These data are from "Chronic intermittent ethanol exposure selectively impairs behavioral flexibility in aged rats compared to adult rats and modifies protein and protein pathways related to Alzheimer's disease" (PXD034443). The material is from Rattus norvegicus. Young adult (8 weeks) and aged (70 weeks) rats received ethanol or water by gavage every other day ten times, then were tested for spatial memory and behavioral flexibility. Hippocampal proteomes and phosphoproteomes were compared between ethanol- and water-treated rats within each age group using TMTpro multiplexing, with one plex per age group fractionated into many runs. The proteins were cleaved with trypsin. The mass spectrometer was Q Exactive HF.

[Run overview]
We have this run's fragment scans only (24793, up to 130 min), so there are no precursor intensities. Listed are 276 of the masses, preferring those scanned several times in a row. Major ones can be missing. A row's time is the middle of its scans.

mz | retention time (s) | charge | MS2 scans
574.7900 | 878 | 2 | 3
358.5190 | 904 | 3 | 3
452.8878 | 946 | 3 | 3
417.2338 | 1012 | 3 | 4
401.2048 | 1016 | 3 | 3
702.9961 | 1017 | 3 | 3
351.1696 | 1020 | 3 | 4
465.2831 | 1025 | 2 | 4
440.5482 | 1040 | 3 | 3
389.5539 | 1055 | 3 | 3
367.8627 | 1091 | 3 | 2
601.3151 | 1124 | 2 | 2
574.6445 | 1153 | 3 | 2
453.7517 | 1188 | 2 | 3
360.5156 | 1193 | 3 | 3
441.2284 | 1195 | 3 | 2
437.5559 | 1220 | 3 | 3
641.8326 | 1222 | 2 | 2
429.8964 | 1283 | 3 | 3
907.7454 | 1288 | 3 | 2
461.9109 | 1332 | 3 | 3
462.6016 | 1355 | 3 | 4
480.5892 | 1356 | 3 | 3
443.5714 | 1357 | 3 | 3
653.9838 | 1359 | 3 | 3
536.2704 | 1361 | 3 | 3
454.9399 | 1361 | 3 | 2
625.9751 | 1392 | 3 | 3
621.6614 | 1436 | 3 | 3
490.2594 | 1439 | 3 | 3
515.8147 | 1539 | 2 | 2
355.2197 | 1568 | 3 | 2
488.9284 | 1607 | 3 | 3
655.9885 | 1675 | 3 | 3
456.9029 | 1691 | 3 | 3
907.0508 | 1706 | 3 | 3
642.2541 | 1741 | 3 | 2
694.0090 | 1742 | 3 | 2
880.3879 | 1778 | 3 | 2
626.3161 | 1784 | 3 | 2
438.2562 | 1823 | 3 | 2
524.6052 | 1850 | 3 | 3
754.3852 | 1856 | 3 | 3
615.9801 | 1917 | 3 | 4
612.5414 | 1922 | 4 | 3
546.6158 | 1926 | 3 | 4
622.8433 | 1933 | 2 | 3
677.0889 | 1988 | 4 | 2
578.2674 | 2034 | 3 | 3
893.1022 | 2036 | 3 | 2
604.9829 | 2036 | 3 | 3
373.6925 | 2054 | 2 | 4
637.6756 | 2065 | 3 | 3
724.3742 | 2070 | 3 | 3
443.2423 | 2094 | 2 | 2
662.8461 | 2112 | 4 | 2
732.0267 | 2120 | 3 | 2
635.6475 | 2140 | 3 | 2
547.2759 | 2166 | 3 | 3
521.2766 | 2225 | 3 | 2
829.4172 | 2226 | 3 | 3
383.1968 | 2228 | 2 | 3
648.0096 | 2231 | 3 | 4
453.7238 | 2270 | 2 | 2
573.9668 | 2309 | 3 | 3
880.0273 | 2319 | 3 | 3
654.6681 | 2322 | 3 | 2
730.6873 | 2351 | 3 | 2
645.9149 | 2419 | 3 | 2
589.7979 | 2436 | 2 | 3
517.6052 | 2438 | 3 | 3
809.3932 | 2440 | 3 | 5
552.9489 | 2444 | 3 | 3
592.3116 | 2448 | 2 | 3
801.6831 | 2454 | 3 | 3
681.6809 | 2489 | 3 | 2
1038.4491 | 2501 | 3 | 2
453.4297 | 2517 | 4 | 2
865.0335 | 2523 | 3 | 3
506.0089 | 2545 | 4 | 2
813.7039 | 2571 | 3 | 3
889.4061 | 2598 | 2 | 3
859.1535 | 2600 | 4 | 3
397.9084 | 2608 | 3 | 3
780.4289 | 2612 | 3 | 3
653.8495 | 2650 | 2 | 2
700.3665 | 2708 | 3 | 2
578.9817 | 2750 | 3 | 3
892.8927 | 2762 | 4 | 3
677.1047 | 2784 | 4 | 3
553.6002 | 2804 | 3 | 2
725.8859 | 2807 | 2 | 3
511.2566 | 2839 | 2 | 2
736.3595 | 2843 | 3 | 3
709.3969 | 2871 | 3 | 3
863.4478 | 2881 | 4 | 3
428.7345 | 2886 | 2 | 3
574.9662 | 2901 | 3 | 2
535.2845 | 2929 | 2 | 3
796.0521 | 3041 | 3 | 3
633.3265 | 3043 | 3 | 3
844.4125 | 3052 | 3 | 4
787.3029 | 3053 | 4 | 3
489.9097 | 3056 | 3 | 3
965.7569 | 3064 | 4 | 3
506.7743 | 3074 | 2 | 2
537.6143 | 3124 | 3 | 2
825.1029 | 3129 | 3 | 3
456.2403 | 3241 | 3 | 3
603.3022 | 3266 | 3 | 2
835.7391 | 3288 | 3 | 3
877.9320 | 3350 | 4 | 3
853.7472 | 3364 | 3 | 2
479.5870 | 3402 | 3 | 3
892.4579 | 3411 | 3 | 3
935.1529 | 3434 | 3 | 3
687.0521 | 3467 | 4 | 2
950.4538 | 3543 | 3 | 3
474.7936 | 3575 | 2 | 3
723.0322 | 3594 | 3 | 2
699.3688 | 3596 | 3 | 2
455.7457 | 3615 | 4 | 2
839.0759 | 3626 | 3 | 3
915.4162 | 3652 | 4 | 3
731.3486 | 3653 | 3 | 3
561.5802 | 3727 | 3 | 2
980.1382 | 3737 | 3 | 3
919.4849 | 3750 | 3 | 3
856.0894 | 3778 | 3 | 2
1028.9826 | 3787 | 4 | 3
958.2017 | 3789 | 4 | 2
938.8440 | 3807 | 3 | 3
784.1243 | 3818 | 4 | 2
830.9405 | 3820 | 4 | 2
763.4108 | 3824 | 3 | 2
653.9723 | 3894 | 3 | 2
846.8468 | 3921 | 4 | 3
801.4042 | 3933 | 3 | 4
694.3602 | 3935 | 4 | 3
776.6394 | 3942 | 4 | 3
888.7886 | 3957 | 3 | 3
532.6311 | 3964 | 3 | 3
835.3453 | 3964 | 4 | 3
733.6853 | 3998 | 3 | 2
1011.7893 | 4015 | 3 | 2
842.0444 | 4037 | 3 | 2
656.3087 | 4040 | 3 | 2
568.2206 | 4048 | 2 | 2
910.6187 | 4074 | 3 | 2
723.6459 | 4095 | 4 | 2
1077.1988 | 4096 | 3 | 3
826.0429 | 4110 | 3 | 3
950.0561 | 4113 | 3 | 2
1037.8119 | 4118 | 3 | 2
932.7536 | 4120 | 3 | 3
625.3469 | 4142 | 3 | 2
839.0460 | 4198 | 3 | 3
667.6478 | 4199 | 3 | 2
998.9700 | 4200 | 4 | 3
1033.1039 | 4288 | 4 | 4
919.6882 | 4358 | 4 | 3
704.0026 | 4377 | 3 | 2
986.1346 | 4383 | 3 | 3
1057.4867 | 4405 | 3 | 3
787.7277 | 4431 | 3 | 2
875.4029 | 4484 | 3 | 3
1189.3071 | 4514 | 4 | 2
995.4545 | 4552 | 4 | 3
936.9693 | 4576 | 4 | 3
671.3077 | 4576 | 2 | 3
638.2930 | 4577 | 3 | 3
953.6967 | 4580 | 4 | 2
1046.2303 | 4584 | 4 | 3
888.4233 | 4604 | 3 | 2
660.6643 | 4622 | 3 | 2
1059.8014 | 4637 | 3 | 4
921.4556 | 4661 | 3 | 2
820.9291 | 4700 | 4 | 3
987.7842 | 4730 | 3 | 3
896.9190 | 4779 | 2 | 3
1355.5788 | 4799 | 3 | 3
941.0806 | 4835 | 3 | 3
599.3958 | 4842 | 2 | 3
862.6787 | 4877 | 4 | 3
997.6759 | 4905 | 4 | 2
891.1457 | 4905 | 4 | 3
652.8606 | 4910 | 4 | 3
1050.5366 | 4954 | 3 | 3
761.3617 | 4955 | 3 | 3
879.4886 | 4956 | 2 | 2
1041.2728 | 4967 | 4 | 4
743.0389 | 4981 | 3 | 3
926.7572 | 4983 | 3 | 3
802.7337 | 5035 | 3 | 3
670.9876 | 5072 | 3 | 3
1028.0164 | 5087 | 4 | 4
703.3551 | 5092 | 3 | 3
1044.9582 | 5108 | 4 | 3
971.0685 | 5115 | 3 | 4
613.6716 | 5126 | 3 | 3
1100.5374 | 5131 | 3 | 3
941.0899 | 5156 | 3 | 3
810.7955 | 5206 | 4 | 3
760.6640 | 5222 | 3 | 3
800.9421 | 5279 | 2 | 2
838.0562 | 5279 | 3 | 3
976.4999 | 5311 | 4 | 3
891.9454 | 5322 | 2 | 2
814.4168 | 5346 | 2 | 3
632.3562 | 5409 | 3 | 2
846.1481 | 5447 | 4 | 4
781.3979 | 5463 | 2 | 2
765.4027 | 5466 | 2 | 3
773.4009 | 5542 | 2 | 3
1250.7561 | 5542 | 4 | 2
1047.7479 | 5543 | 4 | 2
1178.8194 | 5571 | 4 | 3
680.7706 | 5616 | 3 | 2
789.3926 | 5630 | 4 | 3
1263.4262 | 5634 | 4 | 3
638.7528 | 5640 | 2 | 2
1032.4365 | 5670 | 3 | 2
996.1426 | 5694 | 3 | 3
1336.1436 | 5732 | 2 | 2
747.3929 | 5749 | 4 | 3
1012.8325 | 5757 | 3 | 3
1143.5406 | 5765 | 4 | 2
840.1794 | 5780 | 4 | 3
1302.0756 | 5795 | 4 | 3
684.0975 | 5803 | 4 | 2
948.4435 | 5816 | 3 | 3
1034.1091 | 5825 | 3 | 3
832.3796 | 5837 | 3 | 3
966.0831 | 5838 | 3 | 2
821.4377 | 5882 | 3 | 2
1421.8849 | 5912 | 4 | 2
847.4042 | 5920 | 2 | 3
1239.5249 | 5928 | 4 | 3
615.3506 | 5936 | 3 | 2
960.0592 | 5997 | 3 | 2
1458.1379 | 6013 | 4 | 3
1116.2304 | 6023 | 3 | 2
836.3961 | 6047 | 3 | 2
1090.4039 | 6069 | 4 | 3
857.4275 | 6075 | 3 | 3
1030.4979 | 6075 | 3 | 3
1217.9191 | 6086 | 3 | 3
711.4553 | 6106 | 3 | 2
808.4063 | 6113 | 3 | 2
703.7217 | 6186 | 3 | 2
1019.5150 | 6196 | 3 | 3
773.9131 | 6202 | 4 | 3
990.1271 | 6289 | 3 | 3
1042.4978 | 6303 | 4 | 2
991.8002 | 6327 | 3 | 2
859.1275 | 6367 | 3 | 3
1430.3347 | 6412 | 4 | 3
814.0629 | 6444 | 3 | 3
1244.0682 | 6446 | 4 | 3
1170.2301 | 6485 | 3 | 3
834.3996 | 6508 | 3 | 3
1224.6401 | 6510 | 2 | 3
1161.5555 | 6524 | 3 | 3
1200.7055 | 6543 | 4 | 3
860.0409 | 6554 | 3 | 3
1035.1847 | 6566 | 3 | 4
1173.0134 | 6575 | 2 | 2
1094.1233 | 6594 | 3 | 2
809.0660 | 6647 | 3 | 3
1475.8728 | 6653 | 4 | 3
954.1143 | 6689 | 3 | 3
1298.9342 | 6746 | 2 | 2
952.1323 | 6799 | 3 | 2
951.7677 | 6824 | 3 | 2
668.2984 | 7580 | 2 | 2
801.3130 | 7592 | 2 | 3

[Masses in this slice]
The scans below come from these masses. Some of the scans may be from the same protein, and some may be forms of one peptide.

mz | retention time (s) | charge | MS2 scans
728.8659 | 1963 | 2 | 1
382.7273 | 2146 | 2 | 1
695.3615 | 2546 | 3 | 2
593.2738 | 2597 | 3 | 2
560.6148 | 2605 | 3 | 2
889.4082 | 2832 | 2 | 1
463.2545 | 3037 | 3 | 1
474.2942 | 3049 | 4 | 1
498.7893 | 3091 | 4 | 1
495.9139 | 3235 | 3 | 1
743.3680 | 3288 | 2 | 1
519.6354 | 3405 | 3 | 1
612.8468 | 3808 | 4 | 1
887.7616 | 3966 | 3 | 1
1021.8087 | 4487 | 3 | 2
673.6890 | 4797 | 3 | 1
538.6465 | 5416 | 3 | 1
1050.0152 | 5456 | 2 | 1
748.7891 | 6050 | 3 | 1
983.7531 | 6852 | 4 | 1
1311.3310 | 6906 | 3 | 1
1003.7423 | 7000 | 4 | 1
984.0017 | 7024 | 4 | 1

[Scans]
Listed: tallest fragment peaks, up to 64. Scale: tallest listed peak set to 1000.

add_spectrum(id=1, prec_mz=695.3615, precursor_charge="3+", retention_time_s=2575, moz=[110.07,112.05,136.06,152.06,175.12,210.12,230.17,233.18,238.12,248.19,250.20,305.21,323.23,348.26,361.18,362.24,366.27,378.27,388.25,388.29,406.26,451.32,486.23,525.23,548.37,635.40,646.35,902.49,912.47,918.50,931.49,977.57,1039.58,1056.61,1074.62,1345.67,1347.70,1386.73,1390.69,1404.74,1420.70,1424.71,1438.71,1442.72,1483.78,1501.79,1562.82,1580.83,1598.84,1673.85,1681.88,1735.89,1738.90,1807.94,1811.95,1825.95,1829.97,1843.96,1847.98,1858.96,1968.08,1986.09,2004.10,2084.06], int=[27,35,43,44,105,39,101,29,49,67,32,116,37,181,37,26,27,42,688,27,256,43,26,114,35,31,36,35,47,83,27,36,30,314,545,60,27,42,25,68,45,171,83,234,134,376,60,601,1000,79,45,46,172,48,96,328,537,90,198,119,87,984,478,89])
First choice: [TMTpro]-T[Phospho]PPGSGEPPK[TMTpro]SGER
Confidence: 0.60
Other possibilities: [TMTpro]-TPPGS[Phospho]GEPPK[TMTpro]SGER - 0.40
Protein: Microtubule-associated protein tau (Mapt, P19332)
Ion assignments under the best match:
y1	175.12
intact tag	305.21
y3	361.18
b1	486.23
int(PPGSGE)	525.23
b7-98	912.47
y6	977.57
y7-18	1056.61
y7	1074.62
y11-18	1386.73
y11	1404.74
y12-18	1483.78
y12	1501.79
y13-18	1580.83
y13	1598.84
precursor	2084.06

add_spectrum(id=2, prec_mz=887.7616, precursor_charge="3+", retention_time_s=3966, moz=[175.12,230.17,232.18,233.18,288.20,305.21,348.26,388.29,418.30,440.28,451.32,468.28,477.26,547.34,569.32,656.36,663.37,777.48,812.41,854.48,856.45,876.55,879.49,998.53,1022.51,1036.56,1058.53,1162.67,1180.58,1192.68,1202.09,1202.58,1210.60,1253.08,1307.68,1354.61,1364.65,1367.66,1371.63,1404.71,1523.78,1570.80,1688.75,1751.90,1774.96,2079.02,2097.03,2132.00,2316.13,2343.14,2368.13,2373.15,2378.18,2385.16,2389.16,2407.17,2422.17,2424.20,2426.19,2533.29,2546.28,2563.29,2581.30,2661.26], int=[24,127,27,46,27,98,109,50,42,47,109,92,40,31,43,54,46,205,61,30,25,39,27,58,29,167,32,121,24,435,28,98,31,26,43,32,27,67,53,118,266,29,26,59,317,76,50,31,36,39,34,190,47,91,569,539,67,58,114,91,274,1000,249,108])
First choice: [TMTpro]-YTSSS[Phospho]LDSEDC[Carbamidomethyl]RVPTQK[TMTpro]
Confidence: 0.45
Other possibilities: [TMTpro]-YTSS[Phospho]SLDSEDC[Carbamidomethyl]RVPTQK[TMTpro] - 0.40; [TMTpro]-YTSSSLDS[Phospho]EDC[Carbamidomethyl]RVPTQK[TMTpro] - 0.05
Protein: Teneurin-2 (Tenm2, Q9R1K2)
Ion assignments under the best match:
intact tag	305.21
a1	440.28
y1	451.32
b1	468.28
b2	569.32
b3	656.36
y4	777.48
b5-98	812.41
y5	876.55
y7	1192.68
b10-98	1371.63
y10	1523.78
y12	1751.90
precursor	2661.26

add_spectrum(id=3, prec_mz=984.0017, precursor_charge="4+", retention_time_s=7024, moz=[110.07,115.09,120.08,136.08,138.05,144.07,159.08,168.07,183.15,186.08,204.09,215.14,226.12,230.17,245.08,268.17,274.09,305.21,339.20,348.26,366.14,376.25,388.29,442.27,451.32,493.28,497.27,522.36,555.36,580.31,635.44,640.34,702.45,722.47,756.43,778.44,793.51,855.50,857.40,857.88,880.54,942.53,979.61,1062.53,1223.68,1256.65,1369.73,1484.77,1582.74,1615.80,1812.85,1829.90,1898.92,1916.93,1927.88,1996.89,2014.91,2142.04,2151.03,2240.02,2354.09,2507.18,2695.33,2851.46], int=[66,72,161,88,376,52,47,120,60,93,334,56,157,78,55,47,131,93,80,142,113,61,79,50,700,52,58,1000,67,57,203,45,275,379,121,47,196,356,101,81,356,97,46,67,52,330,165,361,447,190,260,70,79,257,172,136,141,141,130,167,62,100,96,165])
First choice: [TMTpro]-HLSNVSS[Phospho]TGSIDMVDSPQLATLADEVSASLAK[TMTpro] selected as M+1
Confidence: 0.40
Other possibilities: [TMTpro]-HLSNVSSTGS[Phospho]IDMVDSPQLATLADEVSASLAK[TMTpro] selected as M+1 - 0.35; [TMTpro]-HLSNVSST[Phospho]GSIDMVDSPQLATLADEVSASLAK[TMTpro] selected as M+1 - 0.20
Protein: Microtubule-associated protein tau (Mapt, P19332)
Ion assignments under the best match:
H immonium	110.07
int(TG)	159.08
int(TL)	215.14
int(PQ)	226.12
int(DE)	245.08
intact tag	305.21
int(PQL)	339.20
b1	442.27
y1	451.32
y2	522.36
b2	555.36
y3	635.44
y4	722.47
b4	756.43
y5	793.51
b5	855.50
b13^2+	857.40
y6	880.54
b6	942.53
y7	979.61
y9	1223.68
b10-98	1256.65
b11-98	1369.73
b12-98	1484.77
b12	1582.74
b13-98	1615.80
b14	1812.85
b15-98	1829.90
b16-98	1916.93
b15	1927.88
b16-18	1996.89
b16	2014.91
b18-98	2142.04
b18	2240.02
b21-18	2507.18

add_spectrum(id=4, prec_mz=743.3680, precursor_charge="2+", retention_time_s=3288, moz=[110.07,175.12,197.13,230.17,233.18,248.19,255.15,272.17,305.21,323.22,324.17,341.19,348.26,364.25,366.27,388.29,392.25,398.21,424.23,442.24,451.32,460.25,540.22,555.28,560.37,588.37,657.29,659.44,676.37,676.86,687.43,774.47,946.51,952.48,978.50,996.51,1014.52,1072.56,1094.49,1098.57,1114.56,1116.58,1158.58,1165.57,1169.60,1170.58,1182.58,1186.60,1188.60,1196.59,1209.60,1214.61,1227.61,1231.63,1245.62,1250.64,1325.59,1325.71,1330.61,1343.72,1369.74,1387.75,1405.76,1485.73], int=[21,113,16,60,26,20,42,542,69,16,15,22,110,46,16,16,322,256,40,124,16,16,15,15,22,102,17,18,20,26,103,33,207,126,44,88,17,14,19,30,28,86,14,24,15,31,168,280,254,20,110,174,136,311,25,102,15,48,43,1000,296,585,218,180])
First choice: [TMTpro]-SPVVSGDTS[Phospho]PR
Confidence: 0.98
Other possibilities: none
Protein: Microtubule-associated protein tau (Mapt, P19332)
Ion assignments:
y1	175.12
y2-17	255.15
y2	272.17
intact tag	305.21
y3-98	341.19
a1	364.25
b1	392.25
y4-98	442.24
y4	540.22
int(PVVSGD)	555.28
a3	560.37
b3	588.37
a4	659.44
b4	687.43
b5	774.47
b7	946.51
y10-98	996.51
y10	1094.49
b9-98	1116.58
precursor	1485.73

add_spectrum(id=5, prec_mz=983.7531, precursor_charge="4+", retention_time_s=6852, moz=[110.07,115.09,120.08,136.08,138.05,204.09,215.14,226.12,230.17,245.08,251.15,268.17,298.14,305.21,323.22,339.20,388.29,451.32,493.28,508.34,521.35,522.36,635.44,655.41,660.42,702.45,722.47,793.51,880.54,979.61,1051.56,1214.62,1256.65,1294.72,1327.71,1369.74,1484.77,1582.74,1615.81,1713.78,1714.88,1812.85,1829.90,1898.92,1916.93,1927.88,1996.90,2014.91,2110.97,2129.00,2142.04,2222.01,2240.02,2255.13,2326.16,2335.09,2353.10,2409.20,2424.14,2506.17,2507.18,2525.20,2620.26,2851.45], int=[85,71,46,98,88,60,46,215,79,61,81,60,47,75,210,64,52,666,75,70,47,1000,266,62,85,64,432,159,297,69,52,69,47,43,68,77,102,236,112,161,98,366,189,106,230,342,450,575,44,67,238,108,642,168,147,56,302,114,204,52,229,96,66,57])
First choice: [TMTpro]-HLSNVS[Phospho]STGSIDMVDSPQLATLADEVSASLAK[TMTpro]
Confidence: 0.25
Other possibilities: [TMTpro]-HLSNVSS[Phospho]TGSIDMVDSPQLATLADEVSASLAK[TMTpro] - 0.25; [TMTpro]-HLSNVSSTGS[Phospho]IDMVDSPQLATLADEVSASLAK[TMTpro] - 0.25; [TMTpro]-HLS[Phospho]NVSSTGSIDMVDSPQLATLADEVSASLAK[TMTpro] - 0.15
Protein: Microtubule-associated protein tau (Mapt, P19332)
Ion assignments under the best match:
H immonium	110.07
int(TL)	215.14
int(PQ)	226.12
int(DE)	245.08
intact tag	305.21
int(PQL)	339.20
y1	451.32
y2	522.36
y3	635.44
y4	722.47
y5	793.51
y6	880.54
y7	979.61
y18-18^2+	1051.56
b10-98	1256.65
y10	1294.72
b11-98	1369.74
b12-98	1484.77
b12	1582.74
b13-98	1615.81
b13	1713.78
b14-98	1714.88
b14	1812.85
b15-98	1829.90
b16-98	1916.93
b15	1927.88
b16-18	1996.90
b16	2014.91
b18-98	2142.04
b18-18	2222.01
b18	2240.02
b19-98	2255.13
b20-98	2326.16
b19-18	2335.09
b19	2353.10
b20	2424.14
b21-18	2507.18
b21	2525.20
b22-18	2620.26

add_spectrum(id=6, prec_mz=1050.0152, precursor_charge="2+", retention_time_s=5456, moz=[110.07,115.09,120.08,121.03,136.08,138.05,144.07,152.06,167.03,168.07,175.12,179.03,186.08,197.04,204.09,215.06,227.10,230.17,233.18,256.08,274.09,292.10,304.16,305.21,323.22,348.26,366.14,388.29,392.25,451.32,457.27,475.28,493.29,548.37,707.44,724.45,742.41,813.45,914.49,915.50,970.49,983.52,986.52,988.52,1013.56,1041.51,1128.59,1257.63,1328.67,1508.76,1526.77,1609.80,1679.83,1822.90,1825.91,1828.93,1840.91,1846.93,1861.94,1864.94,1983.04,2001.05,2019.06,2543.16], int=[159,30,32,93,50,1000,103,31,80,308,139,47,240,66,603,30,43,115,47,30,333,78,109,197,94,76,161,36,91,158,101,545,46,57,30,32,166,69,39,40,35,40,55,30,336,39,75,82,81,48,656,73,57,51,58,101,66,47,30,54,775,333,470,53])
First choice: [TMTpro]-ST[Phospho]PTAEDVTAPLVEER
Confidence: 0.85
Other possibilities: [TMTpro]-STPT[Phospho]AEDVTAPLVEER - 0.15
Protein: Microtubule-associated protein tau (Mapt, P19332)
Ion assignments under the best match:
y1	175.12
y2	304.16
intact tag	305.21
b1	392.25
b2-98	475.28
y6	742.41
y7	813.45
y8	914.49
y8 isotope	915.50
y9	1013.56
precursor-17^2+	1041.51
y10	1128.59
y11	1257.63
y12	1328.67
y14-18	1508.76
y14	1526.77
y15-98	1609.80

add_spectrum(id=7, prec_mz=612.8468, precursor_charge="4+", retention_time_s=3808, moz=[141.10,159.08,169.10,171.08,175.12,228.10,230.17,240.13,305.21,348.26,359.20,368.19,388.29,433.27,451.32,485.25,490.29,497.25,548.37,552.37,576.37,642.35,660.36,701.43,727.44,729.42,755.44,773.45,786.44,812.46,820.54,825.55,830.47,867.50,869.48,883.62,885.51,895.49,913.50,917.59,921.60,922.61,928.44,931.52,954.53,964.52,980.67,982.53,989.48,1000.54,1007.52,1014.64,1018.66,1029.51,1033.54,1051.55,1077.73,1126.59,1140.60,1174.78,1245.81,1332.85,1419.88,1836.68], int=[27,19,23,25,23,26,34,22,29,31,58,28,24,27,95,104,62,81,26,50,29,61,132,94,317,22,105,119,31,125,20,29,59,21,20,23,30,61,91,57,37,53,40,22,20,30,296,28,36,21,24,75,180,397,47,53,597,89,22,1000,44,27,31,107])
First choice: [TMTpro]-GAGTS[Phospho]LGTSSAPPPK[TMTpro]K[TMTpro]
Confidence: 0.65
Other possibilities: [TMTpro]-GAGT[Phospho]SLGTSSAPPPK[TMTpro]K[TMTpro] - 0.35
Protein: 5-hydroxytryptamine receptor 1A (Htr1a, P19327)
Ion assignments under the best match:
int(AP-28)	141.10
int(GT)	159.08
int(AP)	169.10
intact tag	305.21
b2	433.27
y1	451.32
b3	490.29
b5-98	660.36
b6-98	773.45
b7-98	830.47
y2	883.62
b7	928.44
b8-98	931.52
y3	980.67
y4	1077.73
y5	1174.78
y6	1245.81
y7	1332.85
y8	1419.88

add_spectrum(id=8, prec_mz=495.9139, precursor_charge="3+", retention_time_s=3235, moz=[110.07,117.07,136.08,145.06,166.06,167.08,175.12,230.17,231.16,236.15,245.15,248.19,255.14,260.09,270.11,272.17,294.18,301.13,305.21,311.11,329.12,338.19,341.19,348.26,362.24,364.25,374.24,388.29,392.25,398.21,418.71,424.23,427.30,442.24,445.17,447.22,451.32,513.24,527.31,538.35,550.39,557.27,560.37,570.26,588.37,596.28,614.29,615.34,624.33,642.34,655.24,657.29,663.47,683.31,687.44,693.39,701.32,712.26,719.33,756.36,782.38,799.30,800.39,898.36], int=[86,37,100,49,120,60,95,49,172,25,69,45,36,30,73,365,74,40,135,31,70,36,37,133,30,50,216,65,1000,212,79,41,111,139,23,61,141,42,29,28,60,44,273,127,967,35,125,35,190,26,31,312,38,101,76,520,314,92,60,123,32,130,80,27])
The same neutral mass as scan 4, at another charge. The peaks in common include that scan's b1, b3, b4, y1 and y2.
First choice: [TMTpro]-SPVVSGDTS[Phospho]PR
Confidence: 0.98
Other possibilities: none
Protein: Microtubule-associated protein tau (Mapt, P19332)
Ion assignments:
int(SG-28)	117.07
int(SG)	145.06
y1	175.12
y2-17	255.14
int(SGD)	260.09
y2	272.17
intact tag	305.21
y3-98	341.19
a1	364.25
b1	392.25
y4-98	442.24
y5-98	557.27
a3	560.37
b3	588.37
y6-98	614.29
y5	655.24
b4	687.44
y7-98	701.32
y6	712.26
y7	799.30
y8-98	800.39
y8	898.36

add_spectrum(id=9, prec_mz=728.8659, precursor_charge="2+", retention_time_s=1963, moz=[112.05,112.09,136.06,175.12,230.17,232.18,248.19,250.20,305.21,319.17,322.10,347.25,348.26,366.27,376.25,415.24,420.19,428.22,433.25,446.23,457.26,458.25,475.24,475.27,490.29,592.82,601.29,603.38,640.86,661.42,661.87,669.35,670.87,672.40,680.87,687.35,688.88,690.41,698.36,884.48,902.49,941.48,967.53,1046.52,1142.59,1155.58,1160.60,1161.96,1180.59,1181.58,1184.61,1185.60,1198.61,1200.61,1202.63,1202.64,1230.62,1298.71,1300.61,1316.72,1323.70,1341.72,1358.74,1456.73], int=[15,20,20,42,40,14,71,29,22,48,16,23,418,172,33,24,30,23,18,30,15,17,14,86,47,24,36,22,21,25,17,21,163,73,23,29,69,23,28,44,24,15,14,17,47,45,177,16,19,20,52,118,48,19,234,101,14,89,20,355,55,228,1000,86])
First choice: [TMTpro]-ANLS[Phospho]PDRGSR
Confidence: 0.99
Other possibilities: none
Protein: Zinc finger CCCH domain-containing protein 18 (Zc3h18, Q6TQE1)
Ion assignments:
R-17 immonium	112.09
y1	175.12
intact tag	305.21
y3	319.17
a1	348.26
b1	376.25
y4-18	457.26
y4-17	458.25
y4	475.27
b2	490.29
b9-98^2+	592.82
b3	603.38
y6-18	669.35
b4-98	672.40
y6	687.35
b6-98	884.48

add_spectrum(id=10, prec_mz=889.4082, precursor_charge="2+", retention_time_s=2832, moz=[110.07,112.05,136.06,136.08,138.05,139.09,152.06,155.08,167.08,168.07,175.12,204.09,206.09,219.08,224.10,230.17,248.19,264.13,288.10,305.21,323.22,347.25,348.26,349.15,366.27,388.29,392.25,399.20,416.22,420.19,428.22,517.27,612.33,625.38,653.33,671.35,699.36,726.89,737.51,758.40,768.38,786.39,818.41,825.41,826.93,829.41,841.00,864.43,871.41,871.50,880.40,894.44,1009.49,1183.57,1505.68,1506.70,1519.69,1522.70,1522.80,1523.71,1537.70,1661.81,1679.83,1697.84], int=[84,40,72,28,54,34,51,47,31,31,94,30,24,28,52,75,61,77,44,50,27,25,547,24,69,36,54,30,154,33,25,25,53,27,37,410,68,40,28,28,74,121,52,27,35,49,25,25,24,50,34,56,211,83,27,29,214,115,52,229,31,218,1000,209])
First choice: [TMTpro]-SGYSSPGS[Phospho]PGTPGSR
Confidence: 0.95
Other possibilities: none
Protein: Microtubule-associated protein tau (Mapt, P19332)
Ion assignments:
Y immonium	136.08
y1	175.12
intact tag	305.21
b1	392.25
y4-17	399.20
y4	416.22
y5	517.27
b3	612.33
y7-18	653.33
y7	671.35
b4	699.36
a5	758.40
b5-18	768.38
b5	786.39
precursor-18^2+	880.40
y10-98	894.44
b8-98	1009.49

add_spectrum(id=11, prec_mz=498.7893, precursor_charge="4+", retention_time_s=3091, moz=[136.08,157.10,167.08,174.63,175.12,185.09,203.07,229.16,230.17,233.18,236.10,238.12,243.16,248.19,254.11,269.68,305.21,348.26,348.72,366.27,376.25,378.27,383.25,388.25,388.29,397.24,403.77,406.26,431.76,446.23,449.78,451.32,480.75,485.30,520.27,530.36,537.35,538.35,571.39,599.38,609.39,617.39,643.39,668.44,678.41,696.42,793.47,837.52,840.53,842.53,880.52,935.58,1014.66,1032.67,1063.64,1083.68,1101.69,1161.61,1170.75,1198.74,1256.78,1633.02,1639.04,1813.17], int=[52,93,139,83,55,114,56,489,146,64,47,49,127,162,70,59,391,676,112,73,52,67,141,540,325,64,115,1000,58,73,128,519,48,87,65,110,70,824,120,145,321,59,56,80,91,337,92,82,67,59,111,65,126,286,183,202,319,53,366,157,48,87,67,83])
First choice: [TMTpro]-TPPK[TMTpro]S[Phospho]PSASK[TMTpro]
Confidence: 0.90
Other possibilities: [TMTpro]-T[Phospho]PPK[TMTpro]SPSASK[TMTpro] - 0.05
Protein: Microtubule-associated protein tau (Mapt, P19332)
Ion assignments under the best match:
int(PS-28)	157.10
int(PS-18)	167.08
int(PS)	185.09
y2^2+	269.68
intact tag	305.21
a1	378.27
y5^2+	397.24
b1	406.26
y1	451.32
b2-18	485.30
int(PK[TMTpro])	530.36
y2	538.35
y3	609.39
b7-98^2+	643.39
y4-18	678.41
y4	696.42
y5	793.47
b4-18	1014.66
b4	1032.67
b5-98	1101.69
b6-98	1198.74

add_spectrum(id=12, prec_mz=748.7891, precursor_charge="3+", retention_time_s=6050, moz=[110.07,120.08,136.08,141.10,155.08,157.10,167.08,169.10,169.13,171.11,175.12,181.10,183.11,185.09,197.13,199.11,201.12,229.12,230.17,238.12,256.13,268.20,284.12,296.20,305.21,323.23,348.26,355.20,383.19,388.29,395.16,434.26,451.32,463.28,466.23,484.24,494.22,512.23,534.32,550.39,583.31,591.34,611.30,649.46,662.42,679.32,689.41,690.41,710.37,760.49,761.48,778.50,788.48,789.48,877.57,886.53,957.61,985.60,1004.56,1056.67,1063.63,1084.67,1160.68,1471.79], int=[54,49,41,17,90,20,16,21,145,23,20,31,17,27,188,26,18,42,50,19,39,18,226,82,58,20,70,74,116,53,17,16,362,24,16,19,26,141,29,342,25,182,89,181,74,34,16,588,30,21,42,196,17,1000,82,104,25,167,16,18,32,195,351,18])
First choice: [TMTpro]-GTAGVVPVVPGEVEVVK[TMTpro]
Confidence: 0.99
Other possibilities: none
Protein: Mitogen-activated protein kinase 3 (Mapk3, P21708)
Ion assignments:
int(PG)	155.08
int(GV)	157.10
int(VP-28)	169.13
int(VP)	197.13
int(EV-28)	201.12
int(EV)	229.12
int(PGE)	284.12
int(VVP)	296.20
intact tag	305.21
int(VPGE)	383.19
y1	451.32
b2	463.28
int(PGEVE)	512.23
b3	534.32
y2	550.39
b4	591.34
int(PGEVEV)	611.30
y3	649.46
a5	662.42
b5	690.41
y4-18	760.49
a6	761.48
y4	778.50
b6	789.48
y5	877.57
b7	886.53
a8	957.61
b8	985.60
a9	1056.67
y7	1063.63
b9	1084.67
y8	1160.68

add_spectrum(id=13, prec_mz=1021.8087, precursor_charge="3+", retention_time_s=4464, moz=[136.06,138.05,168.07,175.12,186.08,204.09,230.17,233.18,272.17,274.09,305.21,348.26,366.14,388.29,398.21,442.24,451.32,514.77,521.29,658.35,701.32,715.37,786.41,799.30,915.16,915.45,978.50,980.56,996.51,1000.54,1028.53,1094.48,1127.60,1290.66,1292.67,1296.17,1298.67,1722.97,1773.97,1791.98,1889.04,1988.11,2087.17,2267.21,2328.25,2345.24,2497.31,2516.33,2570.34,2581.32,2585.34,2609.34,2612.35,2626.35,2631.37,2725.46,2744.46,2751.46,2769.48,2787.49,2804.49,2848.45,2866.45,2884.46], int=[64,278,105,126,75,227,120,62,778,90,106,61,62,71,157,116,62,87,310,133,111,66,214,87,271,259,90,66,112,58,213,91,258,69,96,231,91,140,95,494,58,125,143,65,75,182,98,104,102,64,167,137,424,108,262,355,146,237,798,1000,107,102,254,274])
Relative to scan 4, this peptide measures about 1577.68 Da heavier. Recurring here: that scan's y1, y2 and y10.
First choice: [TMTpro]-TDHGAEIVY[Phospho]K[TMTpro]S[Phospho]PVVSGDTS[Phospho]PR
Confidence: 0.90
Other possibilities: none
Protein: Microtubule-associated protein tau (Mapt, P19332)
Ion assignments:
y1	175.12
y2	272.17
intact tag	305.21
y4-98	442.24
b7^2+	514.77
b2	521.29
b3	658.35
y7-98	701.32
b4	715.37
b5	786.41
y7	799.30
b6	915.45
y10-98	996.51
a7	1000.54
b7	1028.53
y10	1094.48
b8	1127.60

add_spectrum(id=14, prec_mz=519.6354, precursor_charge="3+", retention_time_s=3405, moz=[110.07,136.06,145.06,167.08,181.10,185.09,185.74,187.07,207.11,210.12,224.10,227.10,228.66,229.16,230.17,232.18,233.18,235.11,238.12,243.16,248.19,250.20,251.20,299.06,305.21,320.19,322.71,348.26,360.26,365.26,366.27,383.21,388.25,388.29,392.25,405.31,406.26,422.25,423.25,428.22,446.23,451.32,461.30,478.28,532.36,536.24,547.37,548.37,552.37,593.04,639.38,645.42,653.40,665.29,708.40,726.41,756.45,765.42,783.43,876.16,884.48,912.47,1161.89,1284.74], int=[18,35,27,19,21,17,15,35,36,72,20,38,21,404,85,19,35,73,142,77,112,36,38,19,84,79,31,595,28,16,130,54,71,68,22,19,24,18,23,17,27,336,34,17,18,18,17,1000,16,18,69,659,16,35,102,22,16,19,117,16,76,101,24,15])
First choice: [TMTpro]-T[Dehydrated]PPGSGEPPK[TMTpro]
Confidence: 0.70
Other possibilities: none
Protein: Microtubule-associated protein tau (Mapt, P19332), if the peptide is right
Ion assignments:
int(GS)	145.06
int(GE)	187.07
int(EP)	227.10
intact tag	305.21
a1	360.26
b1	388.25
y1	451.32
y2	548.37
b4	639.38
y3	645.42
b5-18	708.40
b5	726.41
y4-18	756.45
b6-18	765.42
b6	783.43
a7	884.48
b7	912.47

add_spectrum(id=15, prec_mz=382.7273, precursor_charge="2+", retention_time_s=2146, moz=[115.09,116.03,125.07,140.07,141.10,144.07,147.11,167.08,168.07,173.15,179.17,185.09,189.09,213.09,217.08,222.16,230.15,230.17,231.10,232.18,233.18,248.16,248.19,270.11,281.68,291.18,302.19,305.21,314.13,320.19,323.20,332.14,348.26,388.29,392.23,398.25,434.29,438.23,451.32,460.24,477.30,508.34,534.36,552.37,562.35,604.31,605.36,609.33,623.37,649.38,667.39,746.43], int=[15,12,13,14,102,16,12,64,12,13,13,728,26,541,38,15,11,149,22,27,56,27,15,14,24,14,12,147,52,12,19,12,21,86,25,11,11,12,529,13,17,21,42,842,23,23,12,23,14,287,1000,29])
First choice: no confident match

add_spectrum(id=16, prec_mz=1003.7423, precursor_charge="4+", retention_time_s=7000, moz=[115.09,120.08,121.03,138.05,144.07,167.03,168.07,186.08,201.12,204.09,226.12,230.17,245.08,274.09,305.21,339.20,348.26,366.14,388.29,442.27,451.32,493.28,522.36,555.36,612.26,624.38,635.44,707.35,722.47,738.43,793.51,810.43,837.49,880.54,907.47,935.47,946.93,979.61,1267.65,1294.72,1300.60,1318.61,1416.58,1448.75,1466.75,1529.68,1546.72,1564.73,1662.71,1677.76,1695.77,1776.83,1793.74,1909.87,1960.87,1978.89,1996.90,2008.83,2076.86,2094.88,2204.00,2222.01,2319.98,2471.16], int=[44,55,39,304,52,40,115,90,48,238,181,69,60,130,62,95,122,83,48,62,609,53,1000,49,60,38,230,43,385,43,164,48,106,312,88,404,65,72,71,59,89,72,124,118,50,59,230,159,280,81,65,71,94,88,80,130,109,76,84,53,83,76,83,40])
First choice: [TMTpro]-HLS[Phospho]NVSS[Phospho]TGSIDMVDSPQLATLADEVSASLAK[TMTpro]
Confidence: 0.40
Other possibilities: [TMTpro]-HLS[Phospho]NVS[Phospho]STGSIDMVDSPQLATLADEVSASLAK[TMTpro] - 0.25; [TMTpro]-HLS[Phospho]NVSST[Phospho]GSIDMVDSPQLATLADEVSASLAK[TMTpro] - 0.20; [TMTpro]-HLS[Phospho]NVSSTGS[Phospho]IDMVDSPQLATLADEVSASLAK[TMTpro] - 0.10
Protein: Microtubule-associated protein tau (Mapt, P19332)
Ion assignments under the best match:
int(SI)	201.12
int(PQ)	226.12
int(DE)	245.08
intact tag	305.21
int(PQL)	339.20
b1	442.27
y1	451.32
y2	522.36
b2	555.36
b3-98	624.38
y3	635.44
y4	722.47
b4-98	738.43
y5	793.51
b5-98	837.49
y6	880.54
a5	907.47
b5	935.47
y7	979.61
y10	1294.72
b10-18	1416.58
b11-18	1529.68
b12-98	1564.73
b12	1662.71
b13-98	1695.77
y31-18^2+	1776.83
b13	1793.74
b15-98	1909.87
b16-98	1996.90
b16-18	2076.86
b16	2094.88
b18-98	2222.01
b18	2319.98

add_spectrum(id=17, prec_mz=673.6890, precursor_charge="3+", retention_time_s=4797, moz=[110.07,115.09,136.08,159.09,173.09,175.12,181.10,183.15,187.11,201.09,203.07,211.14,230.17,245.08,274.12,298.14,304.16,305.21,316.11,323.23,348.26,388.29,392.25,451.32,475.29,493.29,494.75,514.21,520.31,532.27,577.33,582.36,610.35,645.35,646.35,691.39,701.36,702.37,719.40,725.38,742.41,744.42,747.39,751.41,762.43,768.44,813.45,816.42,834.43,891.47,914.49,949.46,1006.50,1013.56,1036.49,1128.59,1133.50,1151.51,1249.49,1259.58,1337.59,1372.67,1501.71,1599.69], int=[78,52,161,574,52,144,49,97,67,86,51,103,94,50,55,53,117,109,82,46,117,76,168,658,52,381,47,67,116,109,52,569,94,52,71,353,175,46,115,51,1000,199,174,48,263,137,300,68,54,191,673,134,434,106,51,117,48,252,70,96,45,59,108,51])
Against scan 6, the neutral mass is about 79.97 Da lighter. Shared peaks include that scan's b1, y1, y2, y6, y7, y8, y9 and y10.
First choice: [TMTpro]-STPTAEDVTAPLVEER
Confidence: 0.99
Other possibilities: none
Protein: Microtubule-associated protein tau (Mapt, P19332)
Ion assignments:
int(TA)	173.09
y1	175.12
int(PL-28)	183.15
int(AE)	201.09
int(PL)	211.14
int(ED)	245.08
y2	304.16
intact tag	305.21
int(AED)	316.11
b1	392.25
b2-18	475.29
b2	493.29
int(PTAED)	514.21
y4	532.27
y5	645.35
b4	691.39
y6-17	725.38
y6	742.41
b5-18	744.42
b5	762.43
y7	813.45
b6	891.47
y8	914.49
b7	1006.50
y9	1013.56
y10	1128.59

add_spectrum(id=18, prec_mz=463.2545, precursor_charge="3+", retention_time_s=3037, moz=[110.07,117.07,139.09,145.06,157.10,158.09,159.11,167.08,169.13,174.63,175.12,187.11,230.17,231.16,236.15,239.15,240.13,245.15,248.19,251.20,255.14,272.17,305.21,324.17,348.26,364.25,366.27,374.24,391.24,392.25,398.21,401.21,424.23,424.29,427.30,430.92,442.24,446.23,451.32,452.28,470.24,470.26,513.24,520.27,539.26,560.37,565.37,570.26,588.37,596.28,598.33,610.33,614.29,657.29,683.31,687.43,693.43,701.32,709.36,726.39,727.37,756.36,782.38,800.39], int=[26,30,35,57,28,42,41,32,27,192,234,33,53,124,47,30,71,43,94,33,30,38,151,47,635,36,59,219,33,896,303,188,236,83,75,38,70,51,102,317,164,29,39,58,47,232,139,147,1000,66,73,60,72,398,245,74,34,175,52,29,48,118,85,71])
Compared with scan 8, this peptide measures about 97.98 Da lighter. Recurring here: that scan's b1, b3, b4, y1 and y2. Shifted by that mass: that scan's y6 to 614.29, y7 to 701.32, y8 to 800.39.
First choice: [TMTpro]-SPVVSGDTS[Dehydrated]PR
Confidence: 0.80
Other possibilities: [TMTpro]-SPVVSGDT[Dehydrated]SPR - 0.10
Protein: Microtubule-associated protein tau (Mapt, P19332)
Ion assignments under the best match:
int(SG-28)	117.07
int(S[Dehydrated]P-28)	139.09
int(SG)	145.06
y1-17	158.09
int(VS-28)	159.11
int(S[Dehydrated]P)	167.08
y1	175.12
int(VS)	187.11
y2-17	255.14
y2	272.17
intact tag	305.21
y3-17	324.17
a1	364.25
b1	392.25
y4-18	424.23
y4	442.24
y5-18	539.26
a3	560.37
b3	588.37
y6-18	596.28
y6	614.29
y7-18	683.31
b4	687.43
y7	701.32
y8-18	782.38
y8	800.39

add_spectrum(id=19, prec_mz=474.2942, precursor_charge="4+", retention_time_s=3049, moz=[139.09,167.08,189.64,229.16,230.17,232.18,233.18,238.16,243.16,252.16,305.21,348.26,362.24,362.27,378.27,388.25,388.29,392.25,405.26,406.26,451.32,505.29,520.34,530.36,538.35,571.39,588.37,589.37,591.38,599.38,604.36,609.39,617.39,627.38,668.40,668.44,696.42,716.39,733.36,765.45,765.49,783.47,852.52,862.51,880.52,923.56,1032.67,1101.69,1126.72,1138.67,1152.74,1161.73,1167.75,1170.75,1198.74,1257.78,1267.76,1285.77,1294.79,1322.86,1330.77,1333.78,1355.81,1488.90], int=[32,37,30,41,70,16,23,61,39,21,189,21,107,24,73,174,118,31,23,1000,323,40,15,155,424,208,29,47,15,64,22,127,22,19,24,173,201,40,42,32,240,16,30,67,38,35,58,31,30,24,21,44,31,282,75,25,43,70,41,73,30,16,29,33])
Against scan 11, the neutral mass is about 97.98 Da lighter. Recurring here: scan 11's b1, b4, y1, y2, y3 and y4.
First choice: [TMTpro]-TPPK[TMTpro]S[Dehydrated]PSASK[TMTpro]
Confidence: 0.85
Other possibilities: none
Protein: Microtubule-associated protein tau (Mapt, P19332)
Ion assignments:
int(S[Dehydrated]P-28)	139.09
int(S[Dehydrated]P)	167.08
intact tag	305.21
a1	378.27
b1	406.26
y1	451.32
y2-18	520.34
int(PK[TMTpro])	530.36
y2	538.35
y3-18	591.38
int(PK[TMTpro]S[Dehydrated])	599.38
y3	609.39
y4	696.42
int(PK[TMTpro]S[Dehydrated]PS)	783.47
int(PPK[TMTpro]S[Dehydrated]PS)	880.52
b4	1032.67
b5	1101.69
a6	1170.75
b6	1198.74
a7	1257.78
b7-18	1267.76
b7	1285.77
y7	1294.79
y9	1488.90

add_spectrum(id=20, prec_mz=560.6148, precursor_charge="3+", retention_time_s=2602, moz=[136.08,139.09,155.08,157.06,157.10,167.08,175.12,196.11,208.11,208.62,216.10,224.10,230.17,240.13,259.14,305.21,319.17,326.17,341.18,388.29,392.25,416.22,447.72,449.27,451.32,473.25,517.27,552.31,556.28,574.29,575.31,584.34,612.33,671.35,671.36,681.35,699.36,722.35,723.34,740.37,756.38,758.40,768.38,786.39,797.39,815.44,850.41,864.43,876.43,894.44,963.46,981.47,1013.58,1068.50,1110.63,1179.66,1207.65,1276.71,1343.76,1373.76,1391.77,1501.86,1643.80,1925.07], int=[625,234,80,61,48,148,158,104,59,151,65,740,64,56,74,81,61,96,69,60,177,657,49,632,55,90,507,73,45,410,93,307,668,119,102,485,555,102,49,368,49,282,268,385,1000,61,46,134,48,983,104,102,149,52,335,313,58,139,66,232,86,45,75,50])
Compared with scan 10, the neutral mass is about 97.98 Da lighter. The peaks in common include scan 10's b1, b3, b4, b5, y1, y4, y5 and y7.
First choice: [TMTpro]-SGYSSPGS[Dehydrated]PGTPGSR
Confidence: 0.90
Other possibilities: none
Protein: Microtubule-associated protein tau (Mapt, P19332)
Ion assignments:
Y immonium	136.08
int(S[Dehydrated]P-28)	139.09
int(PG)	155.08
int(S[Dehydrated]P)	167.08
y1	175.12
y4^2+	208.62
int(PGS[Dehydrated])	224.10
y5^2+	259.14
intact tag	305.21
y3	319.17
b1	392.25
y4	416.22
y10^2+	447.72
b2	449.27
y5	517.27
y6-18	556.28
y6	574.29
a3	584.34
b3	612.33
y7	671.35
a4	671.36
b4-18	681.35
b4	699.36
y8-18	722.35
y8-17	723.34
y8	740.37
a5	758.40
b5-18	768.38
b5	786.39
y9	797.39
y10-18	876.43
y10	894.44
y11-18	963.46
y11	981.47
y12	1068.50

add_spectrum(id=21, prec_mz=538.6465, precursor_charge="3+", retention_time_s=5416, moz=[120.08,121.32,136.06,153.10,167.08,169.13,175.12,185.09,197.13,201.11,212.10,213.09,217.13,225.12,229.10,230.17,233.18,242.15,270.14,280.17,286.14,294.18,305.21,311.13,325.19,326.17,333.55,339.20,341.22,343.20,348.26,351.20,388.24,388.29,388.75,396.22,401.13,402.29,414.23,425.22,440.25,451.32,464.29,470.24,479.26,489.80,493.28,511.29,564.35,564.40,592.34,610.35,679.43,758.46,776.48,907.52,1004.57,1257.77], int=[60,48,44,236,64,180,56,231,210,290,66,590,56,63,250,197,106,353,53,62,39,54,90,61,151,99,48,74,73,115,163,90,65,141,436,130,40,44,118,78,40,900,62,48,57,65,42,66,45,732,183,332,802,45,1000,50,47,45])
First choice: LQTAPVPMPDLK[TMTpro]
Confidence: 0.99
Other possibilities: none
Protein: Microtubule-associated protein tau (Mapt, P19332)
Ion assignments:
int(PV-28)	169.13
int(PD-28)	185.09
int(PV)	197.13
int(PM-28)	201.11
int(PD)	213.09
b2-17	225.12
int(PM)	229.10
b2	242.15
int(TAP)	270.14
int(PVP)	294.18
intact tag	305.21
b3-18	325.19
b3-17	326.17
b3	343.20
y4^2+	388.75
b4-18	396.22
b4	414.23
int(PVPM)	425.22
y1	451.32
b5-18	493.28
b5	511.29
y2	564.40
b6-18	592.34
b6	610.35
y3	679.43
y4	776.48
y5	907.52
y6	1004.57

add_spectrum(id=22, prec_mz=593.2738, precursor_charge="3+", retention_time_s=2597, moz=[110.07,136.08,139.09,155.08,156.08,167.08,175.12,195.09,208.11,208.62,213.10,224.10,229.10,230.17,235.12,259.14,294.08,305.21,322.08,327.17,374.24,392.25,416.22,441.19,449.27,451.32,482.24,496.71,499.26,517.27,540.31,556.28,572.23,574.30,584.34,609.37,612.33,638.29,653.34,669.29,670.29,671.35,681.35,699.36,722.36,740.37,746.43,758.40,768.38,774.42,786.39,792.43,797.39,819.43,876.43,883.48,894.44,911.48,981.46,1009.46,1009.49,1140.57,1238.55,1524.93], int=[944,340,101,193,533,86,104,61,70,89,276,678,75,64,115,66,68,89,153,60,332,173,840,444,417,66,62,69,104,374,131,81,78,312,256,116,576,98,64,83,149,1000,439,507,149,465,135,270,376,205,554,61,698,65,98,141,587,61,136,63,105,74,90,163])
The same neutral mass as scan 10, at another charge, but 4 min earlier. Recurring here: that scan's b1, b3, b4, b5, y1, y4, y5 and y7.
First choice: [TMTpro]-SGYSSPGS[Phospho]PGTPGSR
Confidence: 0.99
Other possibilities: none
Protein: Microtubule-associated protein tau (Mapt, P19332)
Ion assignments:
Y immonium	136.08
int(PG)	155.08
y1	175.12
y4^2+	208.62
y5^2+	259.14
intact tag	305.21
int(PGS[Phospho])	322.08
y7-18^2+	327.17
b1	392.25
y4	416.22
b2	449.27
y10^2+	496.71
y5-18	499.26
y5	517.27
y6-18	556.28
y6	574.30
a3	584.34
b3	612.33
y7-18	653.34
y7	671.35
b4-18	681.35
b4	699.36
y8-98	740.37
a5	758.40
b5-18	768.38
b5	786.39
y9-98	797.39
y10-98	894.44
b8-98	1009.49

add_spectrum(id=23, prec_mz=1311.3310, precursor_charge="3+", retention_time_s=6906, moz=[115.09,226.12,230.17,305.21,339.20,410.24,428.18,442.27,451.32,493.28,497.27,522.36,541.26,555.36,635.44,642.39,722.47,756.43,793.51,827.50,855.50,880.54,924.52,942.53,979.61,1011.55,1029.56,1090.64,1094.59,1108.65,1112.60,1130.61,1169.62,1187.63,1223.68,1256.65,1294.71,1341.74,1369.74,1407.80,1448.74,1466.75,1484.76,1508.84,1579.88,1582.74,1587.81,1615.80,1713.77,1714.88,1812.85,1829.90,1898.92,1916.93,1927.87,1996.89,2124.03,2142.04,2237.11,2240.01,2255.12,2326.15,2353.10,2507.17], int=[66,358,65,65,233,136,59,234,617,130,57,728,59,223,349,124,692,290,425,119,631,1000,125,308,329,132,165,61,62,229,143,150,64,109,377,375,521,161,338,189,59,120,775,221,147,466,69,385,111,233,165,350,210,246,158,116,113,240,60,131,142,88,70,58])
First choice: [TMTpro]-HLSNVSSTGS[Phospho]IDMVDSPQLATLADEVSASLAK[TMTpro]
Confidence: 0.99
Other possibilities: none
Protein: Microtubule-associated protein tau (Mapt, P19332)
Ion assignments:
int(PQ)	226.12
intact tag	305.21
int(PQL)	339.20
int(PQLA)	410.24
int(DSPQ)	428.18
b1	442.27
y1	451.32
y2	522.36
b2	555.36
y3	635.44
b3	642.39
y4	722.47
b4	756.43
y5	793.51
a5	827.50
b5	855.50
y6	880.54
b6-18	924.52
b6	942.53
y7	979.61
b7-18	1011.55
b7	1029.56
y8-18	1090.64
y8	1108.65
b8-18	1112.60
b8	1130.61
b9-18	1169.62
b9	1187.63
y9	1223.68
b10-98	1256.65
y10	1294.71
b11-98	1369.74
y11	1407.80
b12-98	1484.76
y12	1508.84
y13	1579.88
b12	1582.74
b13-98	1615.80
b13	1713.77
b14-98	1714.88
b14	1812.85
b15-98	1829.90
b16-98	1916.93
b15	1927.87
b16-18	1996.89
b18-98	2142.04
b18	2240.01
b19-98	2255.12
b20-98	2326.15
b19	2353.10
b21-18	2507.17

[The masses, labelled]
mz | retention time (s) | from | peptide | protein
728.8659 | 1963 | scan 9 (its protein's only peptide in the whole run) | [TMTpro]-ANLS[Phospho]PDRGSR | Zc3h18 (rests on one peptide)
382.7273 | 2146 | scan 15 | unlabelled | -
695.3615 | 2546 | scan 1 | [TMTpro]-T[Phospho]PPGSGEPPK[TMTpro]SGER (site uncertain) | Mapt
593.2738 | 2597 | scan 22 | [TMTpro]-SGYSSPGS[Phospho]PGTPGSR | Mapt
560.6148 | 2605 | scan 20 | [TMTpro]-SGYSSPGS[Dehydrated]PGTPGSR | Mapt
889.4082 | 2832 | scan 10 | [TMTpro]-SGYSSPGS[Phospho]PGTPGSR | Mapt
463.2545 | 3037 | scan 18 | [TMTpro]-SPVVSGDTS[Dehydrated]PR (site uncertain) | Mapt
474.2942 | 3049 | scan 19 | [TMTpro]-TPPK[TMTpro]S[Dehydrated]PSASK[TMTpro] | Mapt
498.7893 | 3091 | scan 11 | [TMTpro]-TPPK[TMTpro]S[Phospho]PSASK[TMTpro] (site uncertain) | Mapt
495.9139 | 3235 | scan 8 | [TMTpro]-SPVVSGDTS[Phospho]PR | Mapt
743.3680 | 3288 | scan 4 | [TMTpro]-SPVVSGDTS[Phospho]PR | Mapt
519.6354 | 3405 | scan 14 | [TMTpro]-T[Dehydrated]PPGSGEPPK[TMTpro] (uncertain) | Mapt, if the peptide is right
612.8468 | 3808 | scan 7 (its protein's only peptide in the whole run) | [TMTpro]-GAGTS[Phospho]LGTSSAPPPK[TMTpro]K[TMTpro] (site uncertain) | Htr1a (rests on one peptide)
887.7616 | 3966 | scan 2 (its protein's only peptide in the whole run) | [TMTpro]-YTSSS[Phospho]LDSEDC[Carbamidomethyl]RVPTQK[TMTpro] (site uncertain) | Tenm2 (rests on one peptide)
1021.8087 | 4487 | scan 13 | [TMTpro]-TDHGAEIVY[Phospho]K[TMTpro]S[Phospho]PVVSGDTS[Phospho]PR | Mapt
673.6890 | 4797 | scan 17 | [TMTpro]-STPTAEDVTAPLVEER | Mapt
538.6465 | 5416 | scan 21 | LQTAPVPMPDLK[TMTpro] | Mapt
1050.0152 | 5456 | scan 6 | [TMTpro]-ST[Phospho]PTAEDVTAPLVEER (site uncertain) | Mapt
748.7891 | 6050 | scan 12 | [TMTpro]-GTAGVVPVVPGEVEVVK[TMTpro] | Mapk3
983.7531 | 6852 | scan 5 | [TMTpro]-HLSNVS[Phospho]STGSIDMVDSPQLATLADEVSASLAK[TMTpro] (site uncertain) | Mapt
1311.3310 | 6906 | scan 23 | [TMTpro]-HLSNVSSTGS[Phospho]IDMVDSPQLATLADEVSASLAK[TMTpro] | Mapt
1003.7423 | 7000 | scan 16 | [TMTpro]-HLS[Phospho]NVSS[Phospho]TGSIDMVDSPQLATLADEVSASLAK[TMTpro] (site uncertain) | Mapt
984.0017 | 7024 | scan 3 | [TMTpro]-HLSNVSS[Phospho]TGSIDMVDSPQLATLADEVSASLAK[TMTpro] selected as M+1 (site uncertain) | Mapt

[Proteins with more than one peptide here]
- Scans 1, 3, 4, 5, 6, 8, 10, 11, 13, 16, 17, 18, 19, 20, 21, 22 and 23: 8 peptides of Microtubule-associated protein tau (Mapt, P19332). These scans cover residues 57-72, 492-520, 542-551, 554-565 and 697-749 of its 752 residues. Scan 14 may belong here too.